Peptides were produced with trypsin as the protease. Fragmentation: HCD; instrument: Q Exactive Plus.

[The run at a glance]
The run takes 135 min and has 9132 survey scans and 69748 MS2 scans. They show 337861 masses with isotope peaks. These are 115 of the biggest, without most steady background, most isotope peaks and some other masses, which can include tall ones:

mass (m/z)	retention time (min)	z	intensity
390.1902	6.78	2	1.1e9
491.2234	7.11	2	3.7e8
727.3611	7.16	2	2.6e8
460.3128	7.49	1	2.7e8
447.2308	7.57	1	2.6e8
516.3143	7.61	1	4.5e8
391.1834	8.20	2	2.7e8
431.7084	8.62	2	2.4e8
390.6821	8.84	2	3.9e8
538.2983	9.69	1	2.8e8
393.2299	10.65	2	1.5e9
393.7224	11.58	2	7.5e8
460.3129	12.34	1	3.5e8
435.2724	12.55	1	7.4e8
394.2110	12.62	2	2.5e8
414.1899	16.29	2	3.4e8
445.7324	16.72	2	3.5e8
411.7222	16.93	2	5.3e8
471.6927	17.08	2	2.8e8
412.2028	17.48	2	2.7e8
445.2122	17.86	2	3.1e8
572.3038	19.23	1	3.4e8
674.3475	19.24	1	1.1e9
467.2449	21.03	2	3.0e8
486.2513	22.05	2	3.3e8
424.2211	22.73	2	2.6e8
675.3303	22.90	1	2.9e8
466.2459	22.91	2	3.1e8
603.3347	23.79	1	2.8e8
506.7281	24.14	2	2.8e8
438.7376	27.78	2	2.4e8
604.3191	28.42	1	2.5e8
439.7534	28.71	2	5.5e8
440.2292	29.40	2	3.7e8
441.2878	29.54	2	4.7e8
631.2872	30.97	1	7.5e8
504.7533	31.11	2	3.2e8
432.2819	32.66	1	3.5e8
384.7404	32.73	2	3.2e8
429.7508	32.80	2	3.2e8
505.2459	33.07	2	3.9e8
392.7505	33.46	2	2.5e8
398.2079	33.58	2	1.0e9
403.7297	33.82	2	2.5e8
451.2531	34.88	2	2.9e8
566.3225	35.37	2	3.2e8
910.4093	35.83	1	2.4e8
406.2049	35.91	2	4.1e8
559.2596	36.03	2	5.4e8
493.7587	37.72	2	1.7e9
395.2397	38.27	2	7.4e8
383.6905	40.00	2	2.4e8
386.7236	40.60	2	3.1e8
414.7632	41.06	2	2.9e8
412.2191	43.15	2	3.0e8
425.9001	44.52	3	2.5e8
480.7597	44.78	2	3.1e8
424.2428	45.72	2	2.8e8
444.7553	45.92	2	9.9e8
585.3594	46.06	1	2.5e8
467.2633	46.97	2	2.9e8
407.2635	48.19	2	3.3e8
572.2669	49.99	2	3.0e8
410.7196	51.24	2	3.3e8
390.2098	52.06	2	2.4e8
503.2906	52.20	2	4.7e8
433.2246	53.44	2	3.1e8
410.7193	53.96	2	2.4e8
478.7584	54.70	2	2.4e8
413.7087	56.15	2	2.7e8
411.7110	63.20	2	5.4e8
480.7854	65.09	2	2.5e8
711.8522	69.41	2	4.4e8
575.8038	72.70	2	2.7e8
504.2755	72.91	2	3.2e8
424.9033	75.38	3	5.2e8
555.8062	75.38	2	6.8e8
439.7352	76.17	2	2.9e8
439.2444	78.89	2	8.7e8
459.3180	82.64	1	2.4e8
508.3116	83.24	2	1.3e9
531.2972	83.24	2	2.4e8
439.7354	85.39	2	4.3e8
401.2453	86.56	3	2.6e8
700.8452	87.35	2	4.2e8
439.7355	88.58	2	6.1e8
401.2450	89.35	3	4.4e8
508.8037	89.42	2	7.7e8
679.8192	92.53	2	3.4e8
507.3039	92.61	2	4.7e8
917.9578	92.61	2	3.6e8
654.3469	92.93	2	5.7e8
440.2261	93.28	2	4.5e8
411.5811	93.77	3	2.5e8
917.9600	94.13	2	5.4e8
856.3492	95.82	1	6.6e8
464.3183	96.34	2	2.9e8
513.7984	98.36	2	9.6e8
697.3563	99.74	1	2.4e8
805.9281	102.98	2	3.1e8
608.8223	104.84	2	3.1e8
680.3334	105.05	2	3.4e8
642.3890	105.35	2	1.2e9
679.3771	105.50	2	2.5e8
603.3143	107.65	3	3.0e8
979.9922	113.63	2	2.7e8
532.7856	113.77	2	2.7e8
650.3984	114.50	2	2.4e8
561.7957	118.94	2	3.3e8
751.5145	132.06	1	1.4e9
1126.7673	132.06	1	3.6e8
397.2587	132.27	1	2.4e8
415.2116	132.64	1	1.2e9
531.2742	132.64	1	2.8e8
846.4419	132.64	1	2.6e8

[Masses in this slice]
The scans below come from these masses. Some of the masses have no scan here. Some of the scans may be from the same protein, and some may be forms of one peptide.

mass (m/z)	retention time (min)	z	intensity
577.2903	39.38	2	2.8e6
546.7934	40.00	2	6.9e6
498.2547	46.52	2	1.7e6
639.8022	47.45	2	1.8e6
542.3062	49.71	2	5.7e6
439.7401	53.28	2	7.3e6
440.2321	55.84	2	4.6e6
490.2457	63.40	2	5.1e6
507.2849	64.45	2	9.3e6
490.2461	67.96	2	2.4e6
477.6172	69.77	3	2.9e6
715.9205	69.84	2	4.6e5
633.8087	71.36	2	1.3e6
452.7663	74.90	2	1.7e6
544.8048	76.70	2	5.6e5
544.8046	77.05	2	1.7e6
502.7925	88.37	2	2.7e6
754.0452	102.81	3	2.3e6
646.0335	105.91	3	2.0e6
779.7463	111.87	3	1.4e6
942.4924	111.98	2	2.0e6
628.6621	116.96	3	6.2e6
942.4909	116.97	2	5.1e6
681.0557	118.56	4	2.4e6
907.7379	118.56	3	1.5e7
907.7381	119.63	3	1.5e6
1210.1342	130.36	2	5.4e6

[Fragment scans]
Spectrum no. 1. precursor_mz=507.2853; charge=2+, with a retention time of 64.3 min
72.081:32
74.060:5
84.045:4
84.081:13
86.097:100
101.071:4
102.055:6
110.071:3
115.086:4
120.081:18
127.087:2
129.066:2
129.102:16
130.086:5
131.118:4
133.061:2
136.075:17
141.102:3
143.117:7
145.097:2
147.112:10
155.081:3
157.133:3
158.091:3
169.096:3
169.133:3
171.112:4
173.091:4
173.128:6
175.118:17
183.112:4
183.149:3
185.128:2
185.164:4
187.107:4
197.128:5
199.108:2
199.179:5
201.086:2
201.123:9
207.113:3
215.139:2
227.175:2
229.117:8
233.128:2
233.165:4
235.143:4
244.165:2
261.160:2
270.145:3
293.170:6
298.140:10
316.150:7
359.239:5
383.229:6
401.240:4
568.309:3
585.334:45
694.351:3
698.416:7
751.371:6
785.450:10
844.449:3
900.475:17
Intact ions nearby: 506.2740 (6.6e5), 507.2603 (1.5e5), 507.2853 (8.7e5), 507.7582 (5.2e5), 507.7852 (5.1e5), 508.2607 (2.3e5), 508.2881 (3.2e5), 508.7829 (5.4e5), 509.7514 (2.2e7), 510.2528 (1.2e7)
Matched peaks: E-H2O immonium 84.045, L/I immonium 86.097, E immonium 102.055, internal-AI-CO 157.133, y1-NH3 158.091, internal-EA-CO 173.091, y1 175.118, internal-AI 185.128, internal-EA 201.086, a2 201.123, b2 229.117, y5^2 293.170, b3-H2O 298.140, b3 316.150, y3 359.239, y5-NH3 568.309, y5 585.334, y6 698.416, y7 785.450, y8 900.475
Proposed peptides:
1. LDSLPEAIR - secure

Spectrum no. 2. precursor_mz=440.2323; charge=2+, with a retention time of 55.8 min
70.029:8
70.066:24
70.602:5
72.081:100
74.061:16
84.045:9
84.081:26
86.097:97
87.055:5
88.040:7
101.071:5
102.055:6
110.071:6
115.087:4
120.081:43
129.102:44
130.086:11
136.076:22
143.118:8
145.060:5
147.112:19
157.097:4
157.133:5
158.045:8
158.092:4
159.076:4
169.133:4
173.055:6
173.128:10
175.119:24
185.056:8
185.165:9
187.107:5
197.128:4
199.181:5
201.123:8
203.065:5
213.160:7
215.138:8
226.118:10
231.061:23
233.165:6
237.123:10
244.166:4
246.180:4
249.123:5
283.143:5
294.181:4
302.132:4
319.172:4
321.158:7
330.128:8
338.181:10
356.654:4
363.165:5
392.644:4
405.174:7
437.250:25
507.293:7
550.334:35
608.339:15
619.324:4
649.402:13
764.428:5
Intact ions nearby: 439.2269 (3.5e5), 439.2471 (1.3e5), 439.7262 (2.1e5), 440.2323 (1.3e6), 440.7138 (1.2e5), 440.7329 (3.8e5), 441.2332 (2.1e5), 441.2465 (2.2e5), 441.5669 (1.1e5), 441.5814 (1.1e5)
Matched peaks: V immonium 72.081, L/I immonium 86.097, a1 88.040, Y immonium 136.076, y1-NH3 158.092, y1 175.119, internal-VL-CO 185.165, a2 203.065, internal-VL 213.160, b2 231.061, a3 302.132, y2-NH3 321.158, b3 330.128, y2 338.181, y3 437.250, y4 550.334, y5 649.402, y6 764.428
Proposed peptides:
1. DN(deam)VLVYR - secure

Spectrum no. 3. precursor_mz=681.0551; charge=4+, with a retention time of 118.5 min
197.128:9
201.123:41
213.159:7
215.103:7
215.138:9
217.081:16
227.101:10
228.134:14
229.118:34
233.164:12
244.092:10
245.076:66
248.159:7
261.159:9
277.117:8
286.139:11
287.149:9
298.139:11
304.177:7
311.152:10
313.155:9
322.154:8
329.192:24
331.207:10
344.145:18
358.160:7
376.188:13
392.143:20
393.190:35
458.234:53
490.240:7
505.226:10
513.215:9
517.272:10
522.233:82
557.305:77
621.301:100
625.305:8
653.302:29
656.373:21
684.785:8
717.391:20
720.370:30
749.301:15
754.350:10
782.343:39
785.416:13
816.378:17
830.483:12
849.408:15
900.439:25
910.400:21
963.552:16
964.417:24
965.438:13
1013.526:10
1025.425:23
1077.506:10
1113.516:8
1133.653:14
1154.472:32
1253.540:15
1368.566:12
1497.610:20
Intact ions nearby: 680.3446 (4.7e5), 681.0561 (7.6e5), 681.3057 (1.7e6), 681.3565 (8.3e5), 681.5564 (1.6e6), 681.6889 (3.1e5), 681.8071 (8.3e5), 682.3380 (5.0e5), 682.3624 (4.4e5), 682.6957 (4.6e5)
Matched peaks: internal-EV-CO 201.123, internal-VD 215.103, internal-DE-CO 217.081, internal-EV 229.118, internal-FL-CO 233.164, internal-QD 244.092, internal-DE 245.076, internal-FL 261.159, internal-EF 277.117, b2-NH3 287.149, b2 304.177, y5^2 311.152, y2 322.154, y3-CH4SO 329.192, internal-DEV 344.145, internal-LDE 358.160, internal-FLD 376.188, internal-DEF 392.143, y3 393.190, y4-CH4SO 458.234, b4 490.240, internal-DEFL 505.226, b8^2 513.215, y4 522.233, y5-CH4SO 557.305, y5 621.301, a5 625.305, b5 653.302, y6-CH4SO 656.373, b11^2 684.785, y6 720.370, b12^2 749.301, a6 754.350, b6 782.343, y7-CH4SO 785.416, y7 849.408, y8-CH4SO 900.439, b7 910.400, y9-CH4SO 1013.526, b8 1025.425, b9 1154.472, b10 1253.540, b11 1368.566, b12 1497.610
Proposed peptides:
1. FREGYEQDEVDEFLDEVVEAM(ox)R - secure

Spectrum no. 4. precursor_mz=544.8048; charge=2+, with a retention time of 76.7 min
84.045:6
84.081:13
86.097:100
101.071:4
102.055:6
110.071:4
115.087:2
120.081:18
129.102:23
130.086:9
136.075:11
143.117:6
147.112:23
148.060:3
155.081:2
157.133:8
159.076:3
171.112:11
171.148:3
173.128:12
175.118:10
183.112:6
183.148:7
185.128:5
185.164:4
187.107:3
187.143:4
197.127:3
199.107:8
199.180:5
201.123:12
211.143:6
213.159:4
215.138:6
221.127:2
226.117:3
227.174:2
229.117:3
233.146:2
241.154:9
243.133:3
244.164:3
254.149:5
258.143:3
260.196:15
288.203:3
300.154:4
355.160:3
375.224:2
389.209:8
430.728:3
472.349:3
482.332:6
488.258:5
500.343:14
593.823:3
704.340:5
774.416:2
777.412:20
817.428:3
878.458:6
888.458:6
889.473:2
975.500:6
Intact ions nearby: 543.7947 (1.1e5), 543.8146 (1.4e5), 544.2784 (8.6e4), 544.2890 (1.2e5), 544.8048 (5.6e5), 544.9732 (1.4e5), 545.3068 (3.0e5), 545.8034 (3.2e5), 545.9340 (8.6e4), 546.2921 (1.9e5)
Matched peaks: E-H2O immonium 84.045, K-NH3 immonium 84.081, L/I immonium 86.097, Q immonium 101.071, E immonium 102.055, y1-H2O 129.102, y1-NH3 130.086, Y immonium 136.075, y1 147.112, internal-PT-CO 171.112, a2 183.148, internal-PT 199.107, b2 211.143, internal-PQ 226.117, y2 260.196, internal-PQE 355.160, y6^2 389.209, y7-H2O^2 430.728, y8^2 488.258, y6 777.412, y7 878.458
Proposed peptides:
1. LPTPQEYLK - secure

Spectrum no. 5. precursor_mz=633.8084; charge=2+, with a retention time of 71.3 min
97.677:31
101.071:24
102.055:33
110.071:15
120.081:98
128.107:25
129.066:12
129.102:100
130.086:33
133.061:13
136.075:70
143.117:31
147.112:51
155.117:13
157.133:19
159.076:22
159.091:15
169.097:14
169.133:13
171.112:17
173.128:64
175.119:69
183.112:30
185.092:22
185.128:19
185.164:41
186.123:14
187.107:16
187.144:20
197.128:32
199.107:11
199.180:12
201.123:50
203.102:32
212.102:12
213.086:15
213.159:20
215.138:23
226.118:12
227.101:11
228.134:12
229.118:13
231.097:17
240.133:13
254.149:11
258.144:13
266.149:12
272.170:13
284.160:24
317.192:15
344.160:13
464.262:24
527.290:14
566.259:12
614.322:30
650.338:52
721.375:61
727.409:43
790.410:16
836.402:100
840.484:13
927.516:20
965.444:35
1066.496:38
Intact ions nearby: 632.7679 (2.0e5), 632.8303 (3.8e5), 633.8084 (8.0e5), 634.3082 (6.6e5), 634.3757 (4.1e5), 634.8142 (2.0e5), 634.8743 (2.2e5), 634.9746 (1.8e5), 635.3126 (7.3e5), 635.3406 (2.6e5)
Matched peaks: E immonium 102.055, F immonium 120.081, W immonium 159.091, a2 173.128, y1 175.119, b2-H2O 183.112, b2 201.123, b3-H2O 284.160, y3 317.192, y4 464.262, y5 650.338, y6 721.375, y7 836.402, y8 965.444, y9 1066.496
Proposed peptides:
1. VTTEDAWFAAR - secure

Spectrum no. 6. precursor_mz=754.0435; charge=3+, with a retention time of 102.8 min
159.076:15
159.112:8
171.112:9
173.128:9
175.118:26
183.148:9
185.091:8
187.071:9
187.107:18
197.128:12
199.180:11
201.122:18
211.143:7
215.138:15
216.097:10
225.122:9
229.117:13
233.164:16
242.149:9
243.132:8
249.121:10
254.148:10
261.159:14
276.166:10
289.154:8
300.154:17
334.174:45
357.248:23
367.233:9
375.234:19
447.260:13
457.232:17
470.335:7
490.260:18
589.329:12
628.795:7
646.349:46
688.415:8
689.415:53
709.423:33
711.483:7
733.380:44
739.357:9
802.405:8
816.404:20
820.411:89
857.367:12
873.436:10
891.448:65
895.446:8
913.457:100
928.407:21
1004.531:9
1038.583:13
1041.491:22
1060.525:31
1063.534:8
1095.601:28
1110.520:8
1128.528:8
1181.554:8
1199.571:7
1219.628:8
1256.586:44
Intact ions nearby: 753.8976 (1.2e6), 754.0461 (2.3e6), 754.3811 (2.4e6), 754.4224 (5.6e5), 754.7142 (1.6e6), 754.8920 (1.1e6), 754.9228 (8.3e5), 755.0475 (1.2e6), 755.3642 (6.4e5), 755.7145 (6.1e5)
Matched peaks: b2 159.076, internal-GL 171.112, internal-IS-CO 173.128, y1 175.118, internal-GE 187.071, internal-IS 201.122, b3 216.097, internal-LD 229.117, internal-FL-CO 233.164, internal-AGL 242.149, internal-FL 261.159, y2 276.166, y3 375.234, y4 490.260, y5 589.329, b13^2 628.795, y6 646.349, y7 733.380, y8-H2O 802.405, y8 820.411, b8 857.367, y9-H2O 873.436, y9 891.448, b9 928.407, y10 1004.531, b10 1041.491, b11-H2O 1110.520, b11 1128.528, b12-H2O 1181.554, b12 1199.571, y13 1219.628, b13 1256.586
Proposed peptides:
1. ASGEFLDHAISAGLASSGVDVTR - secure

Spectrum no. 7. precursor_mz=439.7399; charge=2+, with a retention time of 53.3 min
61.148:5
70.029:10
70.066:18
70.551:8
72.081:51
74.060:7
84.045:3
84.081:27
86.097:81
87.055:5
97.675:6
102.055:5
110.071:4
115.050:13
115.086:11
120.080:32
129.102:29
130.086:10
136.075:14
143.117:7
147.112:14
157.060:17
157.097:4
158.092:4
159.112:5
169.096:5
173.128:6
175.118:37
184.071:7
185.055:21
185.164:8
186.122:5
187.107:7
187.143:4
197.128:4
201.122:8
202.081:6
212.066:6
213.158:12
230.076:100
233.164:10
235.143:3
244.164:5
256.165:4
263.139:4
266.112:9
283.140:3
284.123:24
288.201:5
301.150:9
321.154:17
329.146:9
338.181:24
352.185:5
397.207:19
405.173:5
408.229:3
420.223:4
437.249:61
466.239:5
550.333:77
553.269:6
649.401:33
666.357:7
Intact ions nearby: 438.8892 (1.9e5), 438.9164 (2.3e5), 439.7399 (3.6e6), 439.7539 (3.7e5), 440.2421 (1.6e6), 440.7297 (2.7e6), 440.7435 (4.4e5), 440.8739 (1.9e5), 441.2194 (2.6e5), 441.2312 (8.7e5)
Compared with scan 2, the neutral mass is about 0.98 Da lighter. Recurring here: scan 2's y1, y2, y3, y4 and y5. Moved by the same mass: that scan's b2 to 230.076, b3 to 329.146.
Matched peaks: V immonium 72.081, L/I immonium 86.097, N immonium 87.055, Y immonium 136.075, y1-NH3 158.092, y1 175.118, internal-VL-CO 185.164, a2 202.081, b2-H2O 212.066, internal-VL 213.158, b2 230.076, internal-VY-CO 235.143, internal-VY 263.139, a3 301.150, y2-NH3 321.154, b3 329.146, y2 338.181, y3-NH3 420.223, y3 437.249, y4 550.333, y5 649.401
Proposed peptides:
1. DNVLVYR - probable

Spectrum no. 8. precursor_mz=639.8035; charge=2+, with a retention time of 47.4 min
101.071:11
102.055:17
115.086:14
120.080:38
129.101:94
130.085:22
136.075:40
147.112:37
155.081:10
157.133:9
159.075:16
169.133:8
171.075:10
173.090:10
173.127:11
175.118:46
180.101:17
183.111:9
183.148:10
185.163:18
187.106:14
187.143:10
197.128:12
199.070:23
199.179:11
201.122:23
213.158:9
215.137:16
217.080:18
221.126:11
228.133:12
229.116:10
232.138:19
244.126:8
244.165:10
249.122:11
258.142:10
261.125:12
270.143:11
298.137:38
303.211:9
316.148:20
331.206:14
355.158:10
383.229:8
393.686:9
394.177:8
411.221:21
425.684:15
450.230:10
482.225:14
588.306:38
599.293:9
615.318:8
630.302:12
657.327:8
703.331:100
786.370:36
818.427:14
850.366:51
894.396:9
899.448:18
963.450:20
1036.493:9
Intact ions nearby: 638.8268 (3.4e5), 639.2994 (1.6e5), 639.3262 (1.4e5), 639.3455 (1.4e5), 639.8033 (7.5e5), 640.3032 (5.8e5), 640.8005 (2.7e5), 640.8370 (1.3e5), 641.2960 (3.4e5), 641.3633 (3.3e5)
Matched peaks: a1 102.055, y1 175.118, b2-H2O 199.070, b2 217.080, y2 232.138, b3-H2O 298.137, b3 316.148, y3 331.206, y8-CH4SO^2 393.686, b4-H2O 411.221, y8^2 425.684, y9-CH4SO^2 450.230, y9^2 482.225, y6 588.306, y7 703.331, y8-CH4SO 786.370, y8 850.366, y9-CH4SO 899.448, y9 963.450
Proposed peptides:
1. ESVLM(ox)DGAEVGR - secure

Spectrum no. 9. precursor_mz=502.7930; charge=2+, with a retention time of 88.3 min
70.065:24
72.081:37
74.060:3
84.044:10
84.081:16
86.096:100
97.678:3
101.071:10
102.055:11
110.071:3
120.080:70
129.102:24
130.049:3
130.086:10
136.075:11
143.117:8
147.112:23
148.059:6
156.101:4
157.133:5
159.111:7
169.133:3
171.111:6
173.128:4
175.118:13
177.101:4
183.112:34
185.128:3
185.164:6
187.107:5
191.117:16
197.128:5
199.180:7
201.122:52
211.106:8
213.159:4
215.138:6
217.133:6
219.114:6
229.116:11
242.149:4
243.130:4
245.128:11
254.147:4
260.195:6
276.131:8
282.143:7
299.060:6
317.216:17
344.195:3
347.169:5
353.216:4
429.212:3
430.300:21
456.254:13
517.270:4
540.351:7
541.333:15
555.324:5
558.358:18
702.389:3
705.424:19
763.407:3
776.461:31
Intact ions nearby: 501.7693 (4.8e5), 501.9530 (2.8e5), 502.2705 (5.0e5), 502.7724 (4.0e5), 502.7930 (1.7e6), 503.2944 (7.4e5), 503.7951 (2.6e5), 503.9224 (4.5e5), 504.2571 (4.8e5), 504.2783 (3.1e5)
Matched peaks: V immonium 72.081, E-H2O immonium 84.044, K-NH3 immonium 84.081, L/I immonium 86.096, Q immonium 101.071, a1 102.055, F immonium 120.080, y1-H2O 129.102, y1-NH3 130.086, internal-VA-CO 143.117, y1 147.112, internal-VA 171.111, internal-AF-CO 191.117, a2 201.122, b2-H2O 211.106, internal-AF 219.114, b2 229.116, internal-QL 242.149, y2 260.195, internal-FQ 276.131, b3-H2O 282.143, y3 317.216, internal-AFQ 347.169, y6^2 353.216, b4-H2O 429.212, y4 430.300, y5-NH3 541.333, y5 558.358, y6 705.424, y7 776.461
Proposed peptides:
1. EVAFQLGLK - secure

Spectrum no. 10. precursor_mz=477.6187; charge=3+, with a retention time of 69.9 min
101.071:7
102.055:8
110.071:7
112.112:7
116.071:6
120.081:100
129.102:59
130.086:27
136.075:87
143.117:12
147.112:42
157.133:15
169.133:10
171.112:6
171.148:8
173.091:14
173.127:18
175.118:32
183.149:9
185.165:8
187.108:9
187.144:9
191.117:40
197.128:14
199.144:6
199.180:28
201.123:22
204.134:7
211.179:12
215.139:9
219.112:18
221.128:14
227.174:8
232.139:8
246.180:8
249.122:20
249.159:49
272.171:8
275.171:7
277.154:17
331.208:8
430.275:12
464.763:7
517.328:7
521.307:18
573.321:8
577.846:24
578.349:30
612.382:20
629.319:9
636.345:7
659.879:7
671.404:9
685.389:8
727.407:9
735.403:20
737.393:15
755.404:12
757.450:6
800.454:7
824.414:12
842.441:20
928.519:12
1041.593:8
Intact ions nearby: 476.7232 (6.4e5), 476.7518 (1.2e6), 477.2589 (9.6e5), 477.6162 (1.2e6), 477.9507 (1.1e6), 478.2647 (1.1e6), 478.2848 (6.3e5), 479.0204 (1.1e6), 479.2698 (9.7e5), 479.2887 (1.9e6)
Matched peaks: Q immonium 101.071, E immonium 102.055, y1-H2O 129.102, y1-NH3 130.086, Y immonium 136.075, y1 147.112, y2 246.180, a2 249.159, b2 277.154, y8^2 464.763, y9^2 521.307, y5 573.321, y10^2 577.846, y10^2+i 578.349, b6-NH3 685.389, y7 800.454, y8 928.519, y9 1041.593
Proposed peptides:
1. LYILQARPETVK - secure

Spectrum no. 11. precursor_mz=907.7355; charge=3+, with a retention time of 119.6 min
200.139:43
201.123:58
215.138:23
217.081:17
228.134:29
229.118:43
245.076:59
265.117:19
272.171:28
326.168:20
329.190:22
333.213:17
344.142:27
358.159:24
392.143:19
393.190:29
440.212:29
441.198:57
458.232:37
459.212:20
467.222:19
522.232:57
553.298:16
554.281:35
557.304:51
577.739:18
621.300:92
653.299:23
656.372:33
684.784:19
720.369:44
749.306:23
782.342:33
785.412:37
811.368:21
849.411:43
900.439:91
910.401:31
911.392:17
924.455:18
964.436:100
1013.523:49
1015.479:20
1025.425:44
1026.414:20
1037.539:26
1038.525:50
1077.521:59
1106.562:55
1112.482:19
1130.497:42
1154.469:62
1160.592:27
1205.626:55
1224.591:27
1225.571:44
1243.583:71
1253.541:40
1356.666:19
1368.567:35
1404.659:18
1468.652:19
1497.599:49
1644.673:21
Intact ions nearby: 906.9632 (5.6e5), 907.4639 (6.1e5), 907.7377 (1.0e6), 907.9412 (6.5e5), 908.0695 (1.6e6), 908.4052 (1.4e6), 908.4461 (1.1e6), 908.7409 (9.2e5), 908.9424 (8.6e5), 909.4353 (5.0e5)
Same neutral mass as scan 3, at another charge. Shared peaks include that scan's b11^2, b12, b12^2, y3, y4, y5, y6 and y7.
Matched peaks: y3-CH4SO 329.190, internal-DEV 344.142, internal-LDE 358.159, internal-DEF 392.143, y3 393.190, y4-CH4SO 458.232, y4 522.232, y5-CH4SO 557.304, b9^2 577.739, y5 621.300, b5 653.299, y6-CH4SO 656.372, b11^2 684.784, y6 720.369, b12^2 749.306, b6 782.342, y7-CH4SO 785.412, y7 849.411, y8-CH4SO 900.439, b7 910.401, y8 964.436, y9-CH4SO 1013.523, b8 1025.425, y9 1077.521, b9 1154.469, y10-CH4SO 1160.592, y10 1224.591, b10 1253.541, b11 1368.567, y12-CH4SO 1404.659, y12 1468.652, b12 1497.599, b13 1644.673
Proposed peptides:
1. FREGYEQDEVDEFLDEVVEAM(ox)R - secure

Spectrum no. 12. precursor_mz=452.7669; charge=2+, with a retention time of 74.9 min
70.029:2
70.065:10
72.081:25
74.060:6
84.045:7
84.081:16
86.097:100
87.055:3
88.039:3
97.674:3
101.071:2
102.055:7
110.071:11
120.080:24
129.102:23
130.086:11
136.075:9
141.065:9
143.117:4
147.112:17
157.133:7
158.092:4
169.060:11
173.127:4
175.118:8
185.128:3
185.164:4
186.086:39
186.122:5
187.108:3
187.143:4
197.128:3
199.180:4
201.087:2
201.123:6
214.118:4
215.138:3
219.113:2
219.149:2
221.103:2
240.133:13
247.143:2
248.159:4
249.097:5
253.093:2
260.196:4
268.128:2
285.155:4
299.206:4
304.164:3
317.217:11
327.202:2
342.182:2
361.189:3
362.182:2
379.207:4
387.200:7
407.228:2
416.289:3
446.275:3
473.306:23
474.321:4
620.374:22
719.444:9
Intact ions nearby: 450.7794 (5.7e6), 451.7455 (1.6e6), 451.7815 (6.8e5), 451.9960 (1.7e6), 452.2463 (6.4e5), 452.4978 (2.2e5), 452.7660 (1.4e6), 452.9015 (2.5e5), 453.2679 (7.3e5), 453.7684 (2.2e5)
Matched peaks: V immonium 72.081, K-NH3 immonium 84.081, L/I immonium 86.097, N immonium 87.055, F immonium 120.080, y1-H2O 129.102, y1-NH3 130.086, y1 147.112, a2 158.092, b2-NH3 169.060, b2 186.086, internal-NV-CO 186.122, internal-NV 214.118, internal-VF-CO 219.149, internal-VF 247.143, y2 260.196, b3-NH3 268.128, b3 285.155, y3-H2O 299.206, internal-VFG 304.164, y3 317.217, internal-GVGL 327.202, y4 416.289, y5 473.306, y6 620.374, y7 719.444
Proposed peptides:
1. ANVFGVGLK - secure

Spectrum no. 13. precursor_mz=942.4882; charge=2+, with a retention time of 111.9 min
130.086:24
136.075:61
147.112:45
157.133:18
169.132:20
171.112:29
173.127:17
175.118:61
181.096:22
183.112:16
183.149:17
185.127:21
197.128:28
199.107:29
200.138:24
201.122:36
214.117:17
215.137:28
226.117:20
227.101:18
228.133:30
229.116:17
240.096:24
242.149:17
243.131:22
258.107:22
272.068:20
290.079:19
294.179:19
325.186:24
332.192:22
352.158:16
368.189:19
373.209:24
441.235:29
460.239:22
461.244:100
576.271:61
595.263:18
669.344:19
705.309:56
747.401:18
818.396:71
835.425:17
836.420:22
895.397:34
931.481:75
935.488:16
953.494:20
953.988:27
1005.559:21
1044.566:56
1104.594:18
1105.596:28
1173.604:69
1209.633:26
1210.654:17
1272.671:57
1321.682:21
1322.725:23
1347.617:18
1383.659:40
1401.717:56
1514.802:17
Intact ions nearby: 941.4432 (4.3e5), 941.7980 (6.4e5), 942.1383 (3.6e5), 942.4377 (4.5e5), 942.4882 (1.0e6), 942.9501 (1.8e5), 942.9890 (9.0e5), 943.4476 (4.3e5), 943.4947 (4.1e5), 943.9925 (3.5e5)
Matched peaks: y1 175.118, b4-H2O 352.158, internal-PTLE 441.235, y5 461.244, y6 576.271, internal-PTLEVE 669.344, y7 705.309, y8 818.396, y9 931.481, b9-H2O 935.488, b9 953.494, y10 1044.566, y11 1173.604, y12 1272.671, y13 1401.717, y14 1514.802
Proposed peptides:
1. GNPTLEVEILLEDGASAR - secure

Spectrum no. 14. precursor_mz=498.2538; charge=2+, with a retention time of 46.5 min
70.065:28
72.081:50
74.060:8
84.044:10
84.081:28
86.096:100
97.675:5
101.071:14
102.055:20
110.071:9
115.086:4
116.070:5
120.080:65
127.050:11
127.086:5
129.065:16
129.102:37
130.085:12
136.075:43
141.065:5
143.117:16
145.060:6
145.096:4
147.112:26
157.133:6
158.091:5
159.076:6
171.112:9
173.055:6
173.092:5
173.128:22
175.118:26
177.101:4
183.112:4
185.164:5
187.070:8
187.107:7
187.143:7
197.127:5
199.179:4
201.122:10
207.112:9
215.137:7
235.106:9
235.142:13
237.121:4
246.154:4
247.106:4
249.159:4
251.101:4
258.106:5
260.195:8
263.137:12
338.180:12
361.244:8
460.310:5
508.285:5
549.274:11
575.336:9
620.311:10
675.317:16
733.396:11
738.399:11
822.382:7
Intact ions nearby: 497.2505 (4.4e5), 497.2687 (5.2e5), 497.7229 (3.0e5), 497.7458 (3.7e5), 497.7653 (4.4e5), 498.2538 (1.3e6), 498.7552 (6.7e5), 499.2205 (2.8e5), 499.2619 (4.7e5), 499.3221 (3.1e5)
Matched peaks: V immonium 72.081, T immonium 74.060, K-NH3 immonium 84.081, L/I immonium 86.096, a2 101.071, b2 129.065, y1-H2O 129.102, y1-NH3 130.085, Y immonium 136.075, y1 147.112, b3 258.106, y2 260.195, y3 361.244, y4 460.310, y5 575.336, y6 738.399
Proposed peptides:
1. AGQ(deam)YDVTLK - probable

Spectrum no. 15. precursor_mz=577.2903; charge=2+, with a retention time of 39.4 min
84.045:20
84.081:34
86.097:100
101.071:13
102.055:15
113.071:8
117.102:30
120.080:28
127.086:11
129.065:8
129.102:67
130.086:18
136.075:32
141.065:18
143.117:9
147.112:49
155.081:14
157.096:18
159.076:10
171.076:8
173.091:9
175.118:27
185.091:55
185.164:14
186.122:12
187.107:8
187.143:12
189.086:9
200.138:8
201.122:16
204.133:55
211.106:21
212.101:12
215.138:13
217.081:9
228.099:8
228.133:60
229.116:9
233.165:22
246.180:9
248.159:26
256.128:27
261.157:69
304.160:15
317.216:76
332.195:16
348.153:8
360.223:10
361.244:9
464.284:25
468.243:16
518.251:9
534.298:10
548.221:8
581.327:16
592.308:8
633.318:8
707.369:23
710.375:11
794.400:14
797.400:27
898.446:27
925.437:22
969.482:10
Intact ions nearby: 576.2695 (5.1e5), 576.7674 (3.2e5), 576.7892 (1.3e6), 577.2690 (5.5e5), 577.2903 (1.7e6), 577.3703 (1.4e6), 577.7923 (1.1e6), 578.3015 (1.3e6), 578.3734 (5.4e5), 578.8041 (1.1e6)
Matched peaks: Q-NH3 immonium 84.045, K-NH3 immonium 84.081, Q immonium 101.071, y1-H2O 129.102, y1-NH3 130.086, Y immonium 136.075, y1 147.112, a2 200.138, b2-NH3 211.106, b2 228.133, y2 261.157, internal-PSY 348.153, y3 360.223, y9-H2O^2 518.251, y5-H2O 592.308, y6 707.369, y7 794.400, y8 925.437
Proposed peptides:
1. VQMSPSYVNK as its M+1 isotope - secure

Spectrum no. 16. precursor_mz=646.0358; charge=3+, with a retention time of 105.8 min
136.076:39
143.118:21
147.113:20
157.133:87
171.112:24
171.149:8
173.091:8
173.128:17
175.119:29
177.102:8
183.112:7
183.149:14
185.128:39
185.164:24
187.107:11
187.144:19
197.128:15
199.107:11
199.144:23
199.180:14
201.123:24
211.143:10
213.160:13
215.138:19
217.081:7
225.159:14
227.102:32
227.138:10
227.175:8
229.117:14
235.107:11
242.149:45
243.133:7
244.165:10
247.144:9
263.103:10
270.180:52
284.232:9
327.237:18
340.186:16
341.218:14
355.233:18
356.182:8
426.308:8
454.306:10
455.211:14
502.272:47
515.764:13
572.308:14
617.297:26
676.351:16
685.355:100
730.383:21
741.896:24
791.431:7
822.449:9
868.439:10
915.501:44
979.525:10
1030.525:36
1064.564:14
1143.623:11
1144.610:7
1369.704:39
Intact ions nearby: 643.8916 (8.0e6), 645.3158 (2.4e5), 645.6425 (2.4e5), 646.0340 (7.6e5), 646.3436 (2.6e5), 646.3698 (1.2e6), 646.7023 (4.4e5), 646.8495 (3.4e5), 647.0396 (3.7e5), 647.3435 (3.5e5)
Matched peaks: y1 147.113, a2 185.164, y2-NH3 187.107, b2 213.160, internal-LGA 242.149, b3 270.180, b4 341.218, internal-LGAI 355.233, a5 426.308, b5 454.306, y12-H2O^2 676.351, y12^2 685.355, y13^2 741.896, y12 1369.704
Proposed peptides:
1. VLGAILFEVTLDGKFQ(deam)GK - outside chance

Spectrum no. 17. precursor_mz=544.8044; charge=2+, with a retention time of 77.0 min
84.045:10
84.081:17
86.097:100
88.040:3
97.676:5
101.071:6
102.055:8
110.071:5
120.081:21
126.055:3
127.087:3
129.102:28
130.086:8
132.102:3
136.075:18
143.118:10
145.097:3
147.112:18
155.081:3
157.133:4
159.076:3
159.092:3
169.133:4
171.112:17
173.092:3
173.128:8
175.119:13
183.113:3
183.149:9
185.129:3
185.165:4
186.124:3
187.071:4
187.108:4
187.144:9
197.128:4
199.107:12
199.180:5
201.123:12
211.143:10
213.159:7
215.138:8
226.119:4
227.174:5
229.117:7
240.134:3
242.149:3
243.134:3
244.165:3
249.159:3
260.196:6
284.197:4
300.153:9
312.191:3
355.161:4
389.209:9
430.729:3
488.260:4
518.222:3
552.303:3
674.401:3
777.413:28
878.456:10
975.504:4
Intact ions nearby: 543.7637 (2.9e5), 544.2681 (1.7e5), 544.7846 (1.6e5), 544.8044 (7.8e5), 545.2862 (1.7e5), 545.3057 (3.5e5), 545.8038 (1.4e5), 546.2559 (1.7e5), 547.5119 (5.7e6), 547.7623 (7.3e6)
The same precursor as scan 4 and at about the same time. The peaks in common include scan 4's b2, y1, y2, y6, y6^2, y7 and y8^2.
Matched peaks: E-H2O immonium 84.045, K-NH3 immonium 84.081, L/I immonium 86.097, Q immonium 101.071, E immonium 102.055, y1-H2O 129.102, y1-NH3 130.086, Y immonium 136.075, y1 147.112, internal-PT-CO 171.112, a2 183.149, internal-PT 199.107, b2 211.143, internal-PQ 226.119, y2 260.196, a3 284.197, b3 312.191, internal-PQE 355.161, y6^2 389.209, y7-H2O^2 430.729, y8^2 488.260, internal-PQEY 518.222, y4 552.303, y6 777.413, y7 878.456, y8 975.504
Proposed peptides:
1. LPTPQEYLK - secure

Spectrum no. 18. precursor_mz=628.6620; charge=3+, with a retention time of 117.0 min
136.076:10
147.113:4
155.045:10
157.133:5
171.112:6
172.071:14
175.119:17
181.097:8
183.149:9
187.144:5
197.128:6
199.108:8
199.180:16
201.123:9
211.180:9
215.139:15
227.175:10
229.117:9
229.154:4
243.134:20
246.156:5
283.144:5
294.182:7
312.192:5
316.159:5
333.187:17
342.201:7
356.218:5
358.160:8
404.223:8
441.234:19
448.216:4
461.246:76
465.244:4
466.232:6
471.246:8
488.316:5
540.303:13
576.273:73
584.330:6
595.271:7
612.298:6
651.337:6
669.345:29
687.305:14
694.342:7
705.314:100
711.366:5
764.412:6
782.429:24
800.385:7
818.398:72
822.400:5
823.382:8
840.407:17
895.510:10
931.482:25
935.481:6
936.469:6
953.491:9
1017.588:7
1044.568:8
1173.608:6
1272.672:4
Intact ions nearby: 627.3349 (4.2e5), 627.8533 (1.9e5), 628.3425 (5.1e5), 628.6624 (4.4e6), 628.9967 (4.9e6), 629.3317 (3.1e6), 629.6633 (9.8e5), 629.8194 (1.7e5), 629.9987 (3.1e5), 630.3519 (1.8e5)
Same neutral mass as scan 13, in a different charge state, but 5 min later. The peaks in common include that scan's y5, y6, y7, y8, y9, y10, y11 and y12.
Matched peaks: b2-NH3 155.045, internal-PT-CO 171.112, b2 172.071, y1 175.119, internal-PT-H2O 181.097, internal-TL-CO 187.144, internal-TL-H2O 197.128, internal-PT 199.108, internal-IL-CO 199.180, internal-EV-CO 201.123, internal-TL 215.139, internal-IL 227.175, internal-EV 229.117, internal-LE 243.134, y2 246.156, internal-PTL-H2O 294.182, internal-PTL 312.192, y3-NH3 316.159, y3 333.187, internal-LEV 342.201, internal-EIL 356.218, internal-EVE 358.160, y4 404.223, internal-PTLE 441.234, y5 461.246, b5-H2O 465.244, b5-NH3 466.232, internal-LEVE 471.246, internal-PTLEV 540.303, y6 576.273, b6-NH3 595.271, b6 612.298, internal-PTLEVE 669.345, y7-H2O 687.305, b7-NH3 694.342, y7 705.314, b7 711.366, y8-H2O 800.385, y8 818.398, b8-H2O 822.400, b8-NH3 823.382, b8 840.407, y9 931.482, b9-H2O 935.481, b9-NH3 936.469, b9 953.491, y10 1044.568, y11 1173.608, y12 1272.672
Proposed peptides:
1. GNPTLEVEILLEDGASAR - secure

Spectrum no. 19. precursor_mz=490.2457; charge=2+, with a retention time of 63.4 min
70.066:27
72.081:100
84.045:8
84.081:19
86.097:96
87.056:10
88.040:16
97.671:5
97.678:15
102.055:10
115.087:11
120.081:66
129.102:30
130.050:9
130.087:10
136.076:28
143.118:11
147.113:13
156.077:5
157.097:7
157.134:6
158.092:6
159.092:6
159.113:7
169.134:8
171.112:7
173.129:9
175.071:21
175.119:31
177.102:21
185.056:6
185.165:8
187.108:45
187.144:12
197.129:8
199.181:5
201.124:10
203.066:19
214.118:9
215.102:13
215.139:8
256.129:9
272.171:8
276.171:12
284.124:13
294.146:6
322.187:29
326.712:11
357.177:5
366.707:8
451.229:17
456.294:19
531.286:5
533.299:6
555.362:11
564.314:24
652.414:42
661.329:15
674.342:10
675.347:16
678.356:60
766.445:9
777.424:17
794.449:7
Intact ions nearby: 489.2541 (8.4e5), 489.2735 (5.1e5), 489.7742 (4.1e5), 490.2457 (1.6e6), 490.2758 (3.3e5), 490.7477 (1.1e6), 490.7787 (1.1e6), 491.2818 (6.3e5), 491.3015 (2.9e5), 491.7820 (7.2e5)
Matched peaks: V immonium 72.081, E-H2O immonium 84.045, L/I immonium 86.097, N immonium 87.056, a1 88.040, E immonium 102.055, F immonium 120.081, y1-NH3 158.092, internal-SV-CO 159.113, a2 175.071, y1 175.119, b2-H2O 185.056, internal-SV 187.108, b2 203.066, internal-VN 214.118, b3-H2O 284.124, y2 322.187, internal-NLE 357.177, y3 451.229, y4 564.314, y5-NH3 661.329, y5 678.356, y6 777.424
Proposed peptides:
1. DSVNLEFR - secure

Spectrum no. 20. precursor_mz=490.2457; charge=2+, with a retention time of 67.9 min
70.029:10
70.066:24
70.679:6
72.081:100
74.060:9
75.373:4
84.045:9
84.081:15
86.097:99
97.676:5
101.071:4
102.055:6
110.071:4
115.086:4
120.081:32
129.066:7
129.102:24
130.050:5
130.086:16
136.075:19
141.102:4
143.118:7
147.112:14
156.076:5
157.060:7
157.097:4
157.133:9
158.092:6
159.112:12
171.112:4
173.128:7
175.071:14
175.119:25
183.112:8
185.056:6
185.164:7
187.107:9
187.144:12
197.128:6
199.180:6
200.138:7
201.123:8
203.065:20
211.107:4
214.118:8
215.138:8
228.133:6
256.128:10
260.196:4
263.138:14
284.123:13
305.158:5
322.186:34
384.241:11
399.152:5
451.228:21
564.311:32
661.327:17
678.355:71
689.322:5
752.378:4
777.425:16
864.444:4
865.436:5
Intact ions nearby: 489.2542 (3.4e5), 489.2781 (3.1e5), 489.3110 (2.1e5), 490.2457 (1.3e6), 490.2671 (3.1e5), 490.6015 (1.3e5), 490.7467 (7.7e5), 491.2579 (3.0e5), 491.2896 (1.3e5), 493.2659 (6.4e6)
Same precursor as scan 19, but 4 min later. The peaks in common include that scan's b2, y1, y2, y3, y4, y5 and y6.
Matched peaks: V immonium 72.081, E-H2O immonium 84.045, L/I immonium 86.097, E immonium 102.055, F immonium 120.081, y1-NH3 158.092, internal-SV-CO 159.112, a2 175.071, y1 175.119, b2-H2O 185.056, internal-SV 187.107, internal-NL-CO 200.138, b2 203.065, internal-VN 214.118, internal-NL 228.133, b3-H2O 284.123, y2-NH3 305.158, y2 322.186, b4-NH3 399.152, y3 451.228, y4 564.311, y5-NH3 661.327, y5 678.355, y6 777.425
Proposed peptides:
1. DSVNLEFR - secure

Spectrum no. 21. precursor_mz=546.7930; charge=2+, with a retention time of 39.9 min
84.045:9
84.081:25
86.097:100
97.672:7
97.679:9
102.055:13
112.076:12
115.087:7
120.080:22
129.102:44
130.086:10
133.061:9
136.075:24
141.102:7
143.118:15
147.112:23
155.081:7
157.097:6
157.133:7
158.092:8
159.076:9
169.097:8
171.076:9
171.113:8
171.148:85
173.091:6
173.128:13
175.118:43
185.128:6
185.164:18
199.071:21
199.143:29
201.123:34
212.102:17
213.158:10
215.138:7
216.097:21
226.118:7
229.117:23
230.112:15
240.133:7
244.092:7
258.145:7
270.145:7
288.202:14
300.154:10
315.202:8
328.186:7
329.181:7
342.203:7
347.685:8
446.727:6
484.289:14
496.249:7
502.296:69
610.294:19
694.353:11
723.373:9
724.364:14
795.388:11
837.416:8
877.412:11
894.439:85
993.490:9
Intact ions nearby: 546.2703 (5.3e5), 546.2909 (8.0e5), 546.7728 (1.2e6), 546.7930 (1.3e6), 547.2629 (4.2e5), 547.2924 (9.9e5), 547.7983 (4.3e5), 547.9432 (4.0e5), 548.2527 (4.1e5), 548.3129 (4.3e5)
Matched peaks: L/I immonium 86.097, Y immonium 136.075, y1-NH3 158.092, a2 171.148, y1 175.118, b2 199.143, internal-LNT 329.181, y4 496.249, y5 610.294, y6 723.373, y7 837.416, y8-NH3 877.412, y8 894.439
Proposed peptides:
1. VVGNLNTGYR - secure

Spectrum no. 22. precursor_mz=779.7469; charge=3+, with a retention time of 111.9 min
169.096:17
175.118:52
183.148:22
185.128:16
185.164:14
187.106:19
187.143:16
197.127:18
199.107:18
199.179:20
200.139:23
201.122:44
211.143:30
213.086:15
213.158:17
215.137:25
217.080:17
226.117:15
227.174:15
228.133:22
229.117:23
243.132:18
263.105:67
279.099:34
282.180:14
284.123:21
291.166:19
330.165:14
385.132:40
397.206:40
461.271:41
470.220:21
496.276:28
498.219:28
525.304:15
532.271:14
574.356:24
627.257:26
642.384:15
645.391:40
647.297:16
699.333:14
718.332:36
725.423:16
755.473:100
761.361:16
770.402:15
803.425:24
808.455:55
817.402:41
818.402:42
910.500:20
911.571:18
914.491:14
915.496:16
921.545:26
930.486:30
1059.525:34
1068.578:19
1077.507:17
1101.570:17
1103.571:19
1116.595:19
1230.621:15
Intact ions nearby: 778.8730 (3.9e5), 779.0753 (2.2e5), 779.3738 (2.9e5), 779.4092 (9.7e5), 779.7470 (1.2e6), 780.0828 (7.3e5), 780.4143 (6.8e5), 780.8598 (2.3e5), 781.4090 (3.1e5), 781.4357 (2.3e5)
Matched peaks: b2 169.096, b3 226.117, y3 291.166, y5 461.271, b6 525.304, y6 574.356, y7 645.391, b8 725.423, y8 808.455, b10 910.500, y9 921.545, y10 1068.578
Proposed peptides:
1. APGSVITVGQAGTEM(ox)LYALGLGSK as its M+1 isotope - secure

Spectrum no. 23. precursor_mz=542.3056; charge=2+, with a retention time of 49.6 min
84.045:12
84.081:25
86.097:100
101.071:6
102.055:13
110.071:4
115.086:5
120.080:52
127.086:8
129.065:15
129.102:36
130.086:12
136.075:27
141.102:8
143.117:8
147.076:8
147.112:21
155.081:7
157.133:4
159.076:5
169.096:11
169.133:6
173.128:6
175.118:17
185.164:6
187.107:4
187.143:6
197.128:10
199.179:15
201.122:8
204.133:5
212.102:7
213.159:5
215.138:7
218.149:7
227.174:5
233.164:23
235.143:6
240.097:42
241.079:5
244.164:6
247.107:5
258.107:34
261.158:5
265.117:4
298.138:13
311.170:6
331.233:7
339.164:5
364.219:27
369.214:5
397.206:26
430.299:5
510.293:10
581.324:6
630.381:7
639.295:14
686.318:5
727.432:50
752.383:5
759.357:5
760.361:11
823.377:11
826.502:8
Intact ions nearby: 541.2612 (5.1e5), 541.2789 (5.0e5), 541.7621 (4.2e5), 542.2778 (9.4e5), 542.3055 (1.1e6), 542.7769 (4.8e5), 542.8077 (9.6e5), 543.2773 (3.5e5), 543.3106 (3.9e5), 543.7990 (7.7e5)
Matched peaks: E-H2O immonium 84.045, K-NH3 immonium 84.081, L/I immonium 86.097, Q immonium 101.071, a1 102.055, y1-H2O 129.102, y1-NH3 130.086, internal-PA-CO 141.102, y1 147.112, internal-PA 169.096, internal-VP-CO 169.133, internal-VI-CO 185.164, internal-VP 197.128, y2-NH3 201.122, internal-VI 213.159, y2 218.149, b2-H2O 240.097, b2-NH3 241.079, b2 258.107, internal-PAE 298.138, y3 331.233, b3-H2O 339.164, y7^2 364.219, internal-VPAE 397.206, y4 430.299, internal-PAEVI 510.293, internal-PAEVIA 581.324, y6 630.381, y7 727.432, y8 826.502
Proposed peptides:
1. EQVPAEVIAK - secure

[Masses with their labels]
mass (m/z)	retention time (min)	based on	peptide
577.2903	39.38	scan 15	VQMSPSYVNK as its M+1 isotope
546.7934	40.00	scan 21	VVGNLNTGYR
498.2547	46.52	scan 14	AGQ(deam)YDVTLK
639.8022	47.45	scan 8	ESVLM(ox)DGAEVGR
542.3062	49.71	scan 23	EQVPAEVIAK
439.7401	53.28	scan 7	DNVLVYR
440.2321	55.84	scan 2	DN(deam)VLVYR
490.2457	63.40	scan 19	DSVNLEFR
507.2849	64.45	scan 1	LDSLPEAIR
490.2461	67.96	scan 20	DSVNLEFR
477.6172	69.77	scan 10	LYILQARPETVK
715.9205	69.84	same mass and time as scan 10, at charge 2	LYILQARPETVK
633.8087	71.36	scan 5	VTTEDAWFAAR
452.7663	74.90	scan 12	ANVFGVGLK
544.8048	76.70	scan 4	LPTPQEYLK
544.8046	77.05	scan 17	LPTPQEYLK
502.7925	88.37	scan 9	EVAFQLGLK
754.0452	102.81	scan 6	ASGEFLDHAISAGLASSGVDVTR
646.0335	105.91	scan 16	VLGAILFEVTLDGKFQ(deam)GK (only a guess)
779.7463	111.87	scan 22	APGSVITVGQAGTEM(ox)LYALGLGSK as its M+1 isotope
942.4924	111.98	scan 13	GNPTLEVEILLEDGASAR
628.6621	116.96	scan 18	GNPTLEVEILLEDGASAR
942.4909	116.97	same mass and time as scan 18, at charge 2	GNPTLEVEILLEDGASAR
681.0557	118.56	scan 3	FREGYEQDEVDEFLDEVVEAM(ox)R
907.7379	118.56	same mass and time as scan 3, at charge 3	FREGYEQDEVDEFLDEVVEAM(ox)R
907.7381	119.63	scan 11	FREGYEQDEVDEFLDEVVEAM(ox)R
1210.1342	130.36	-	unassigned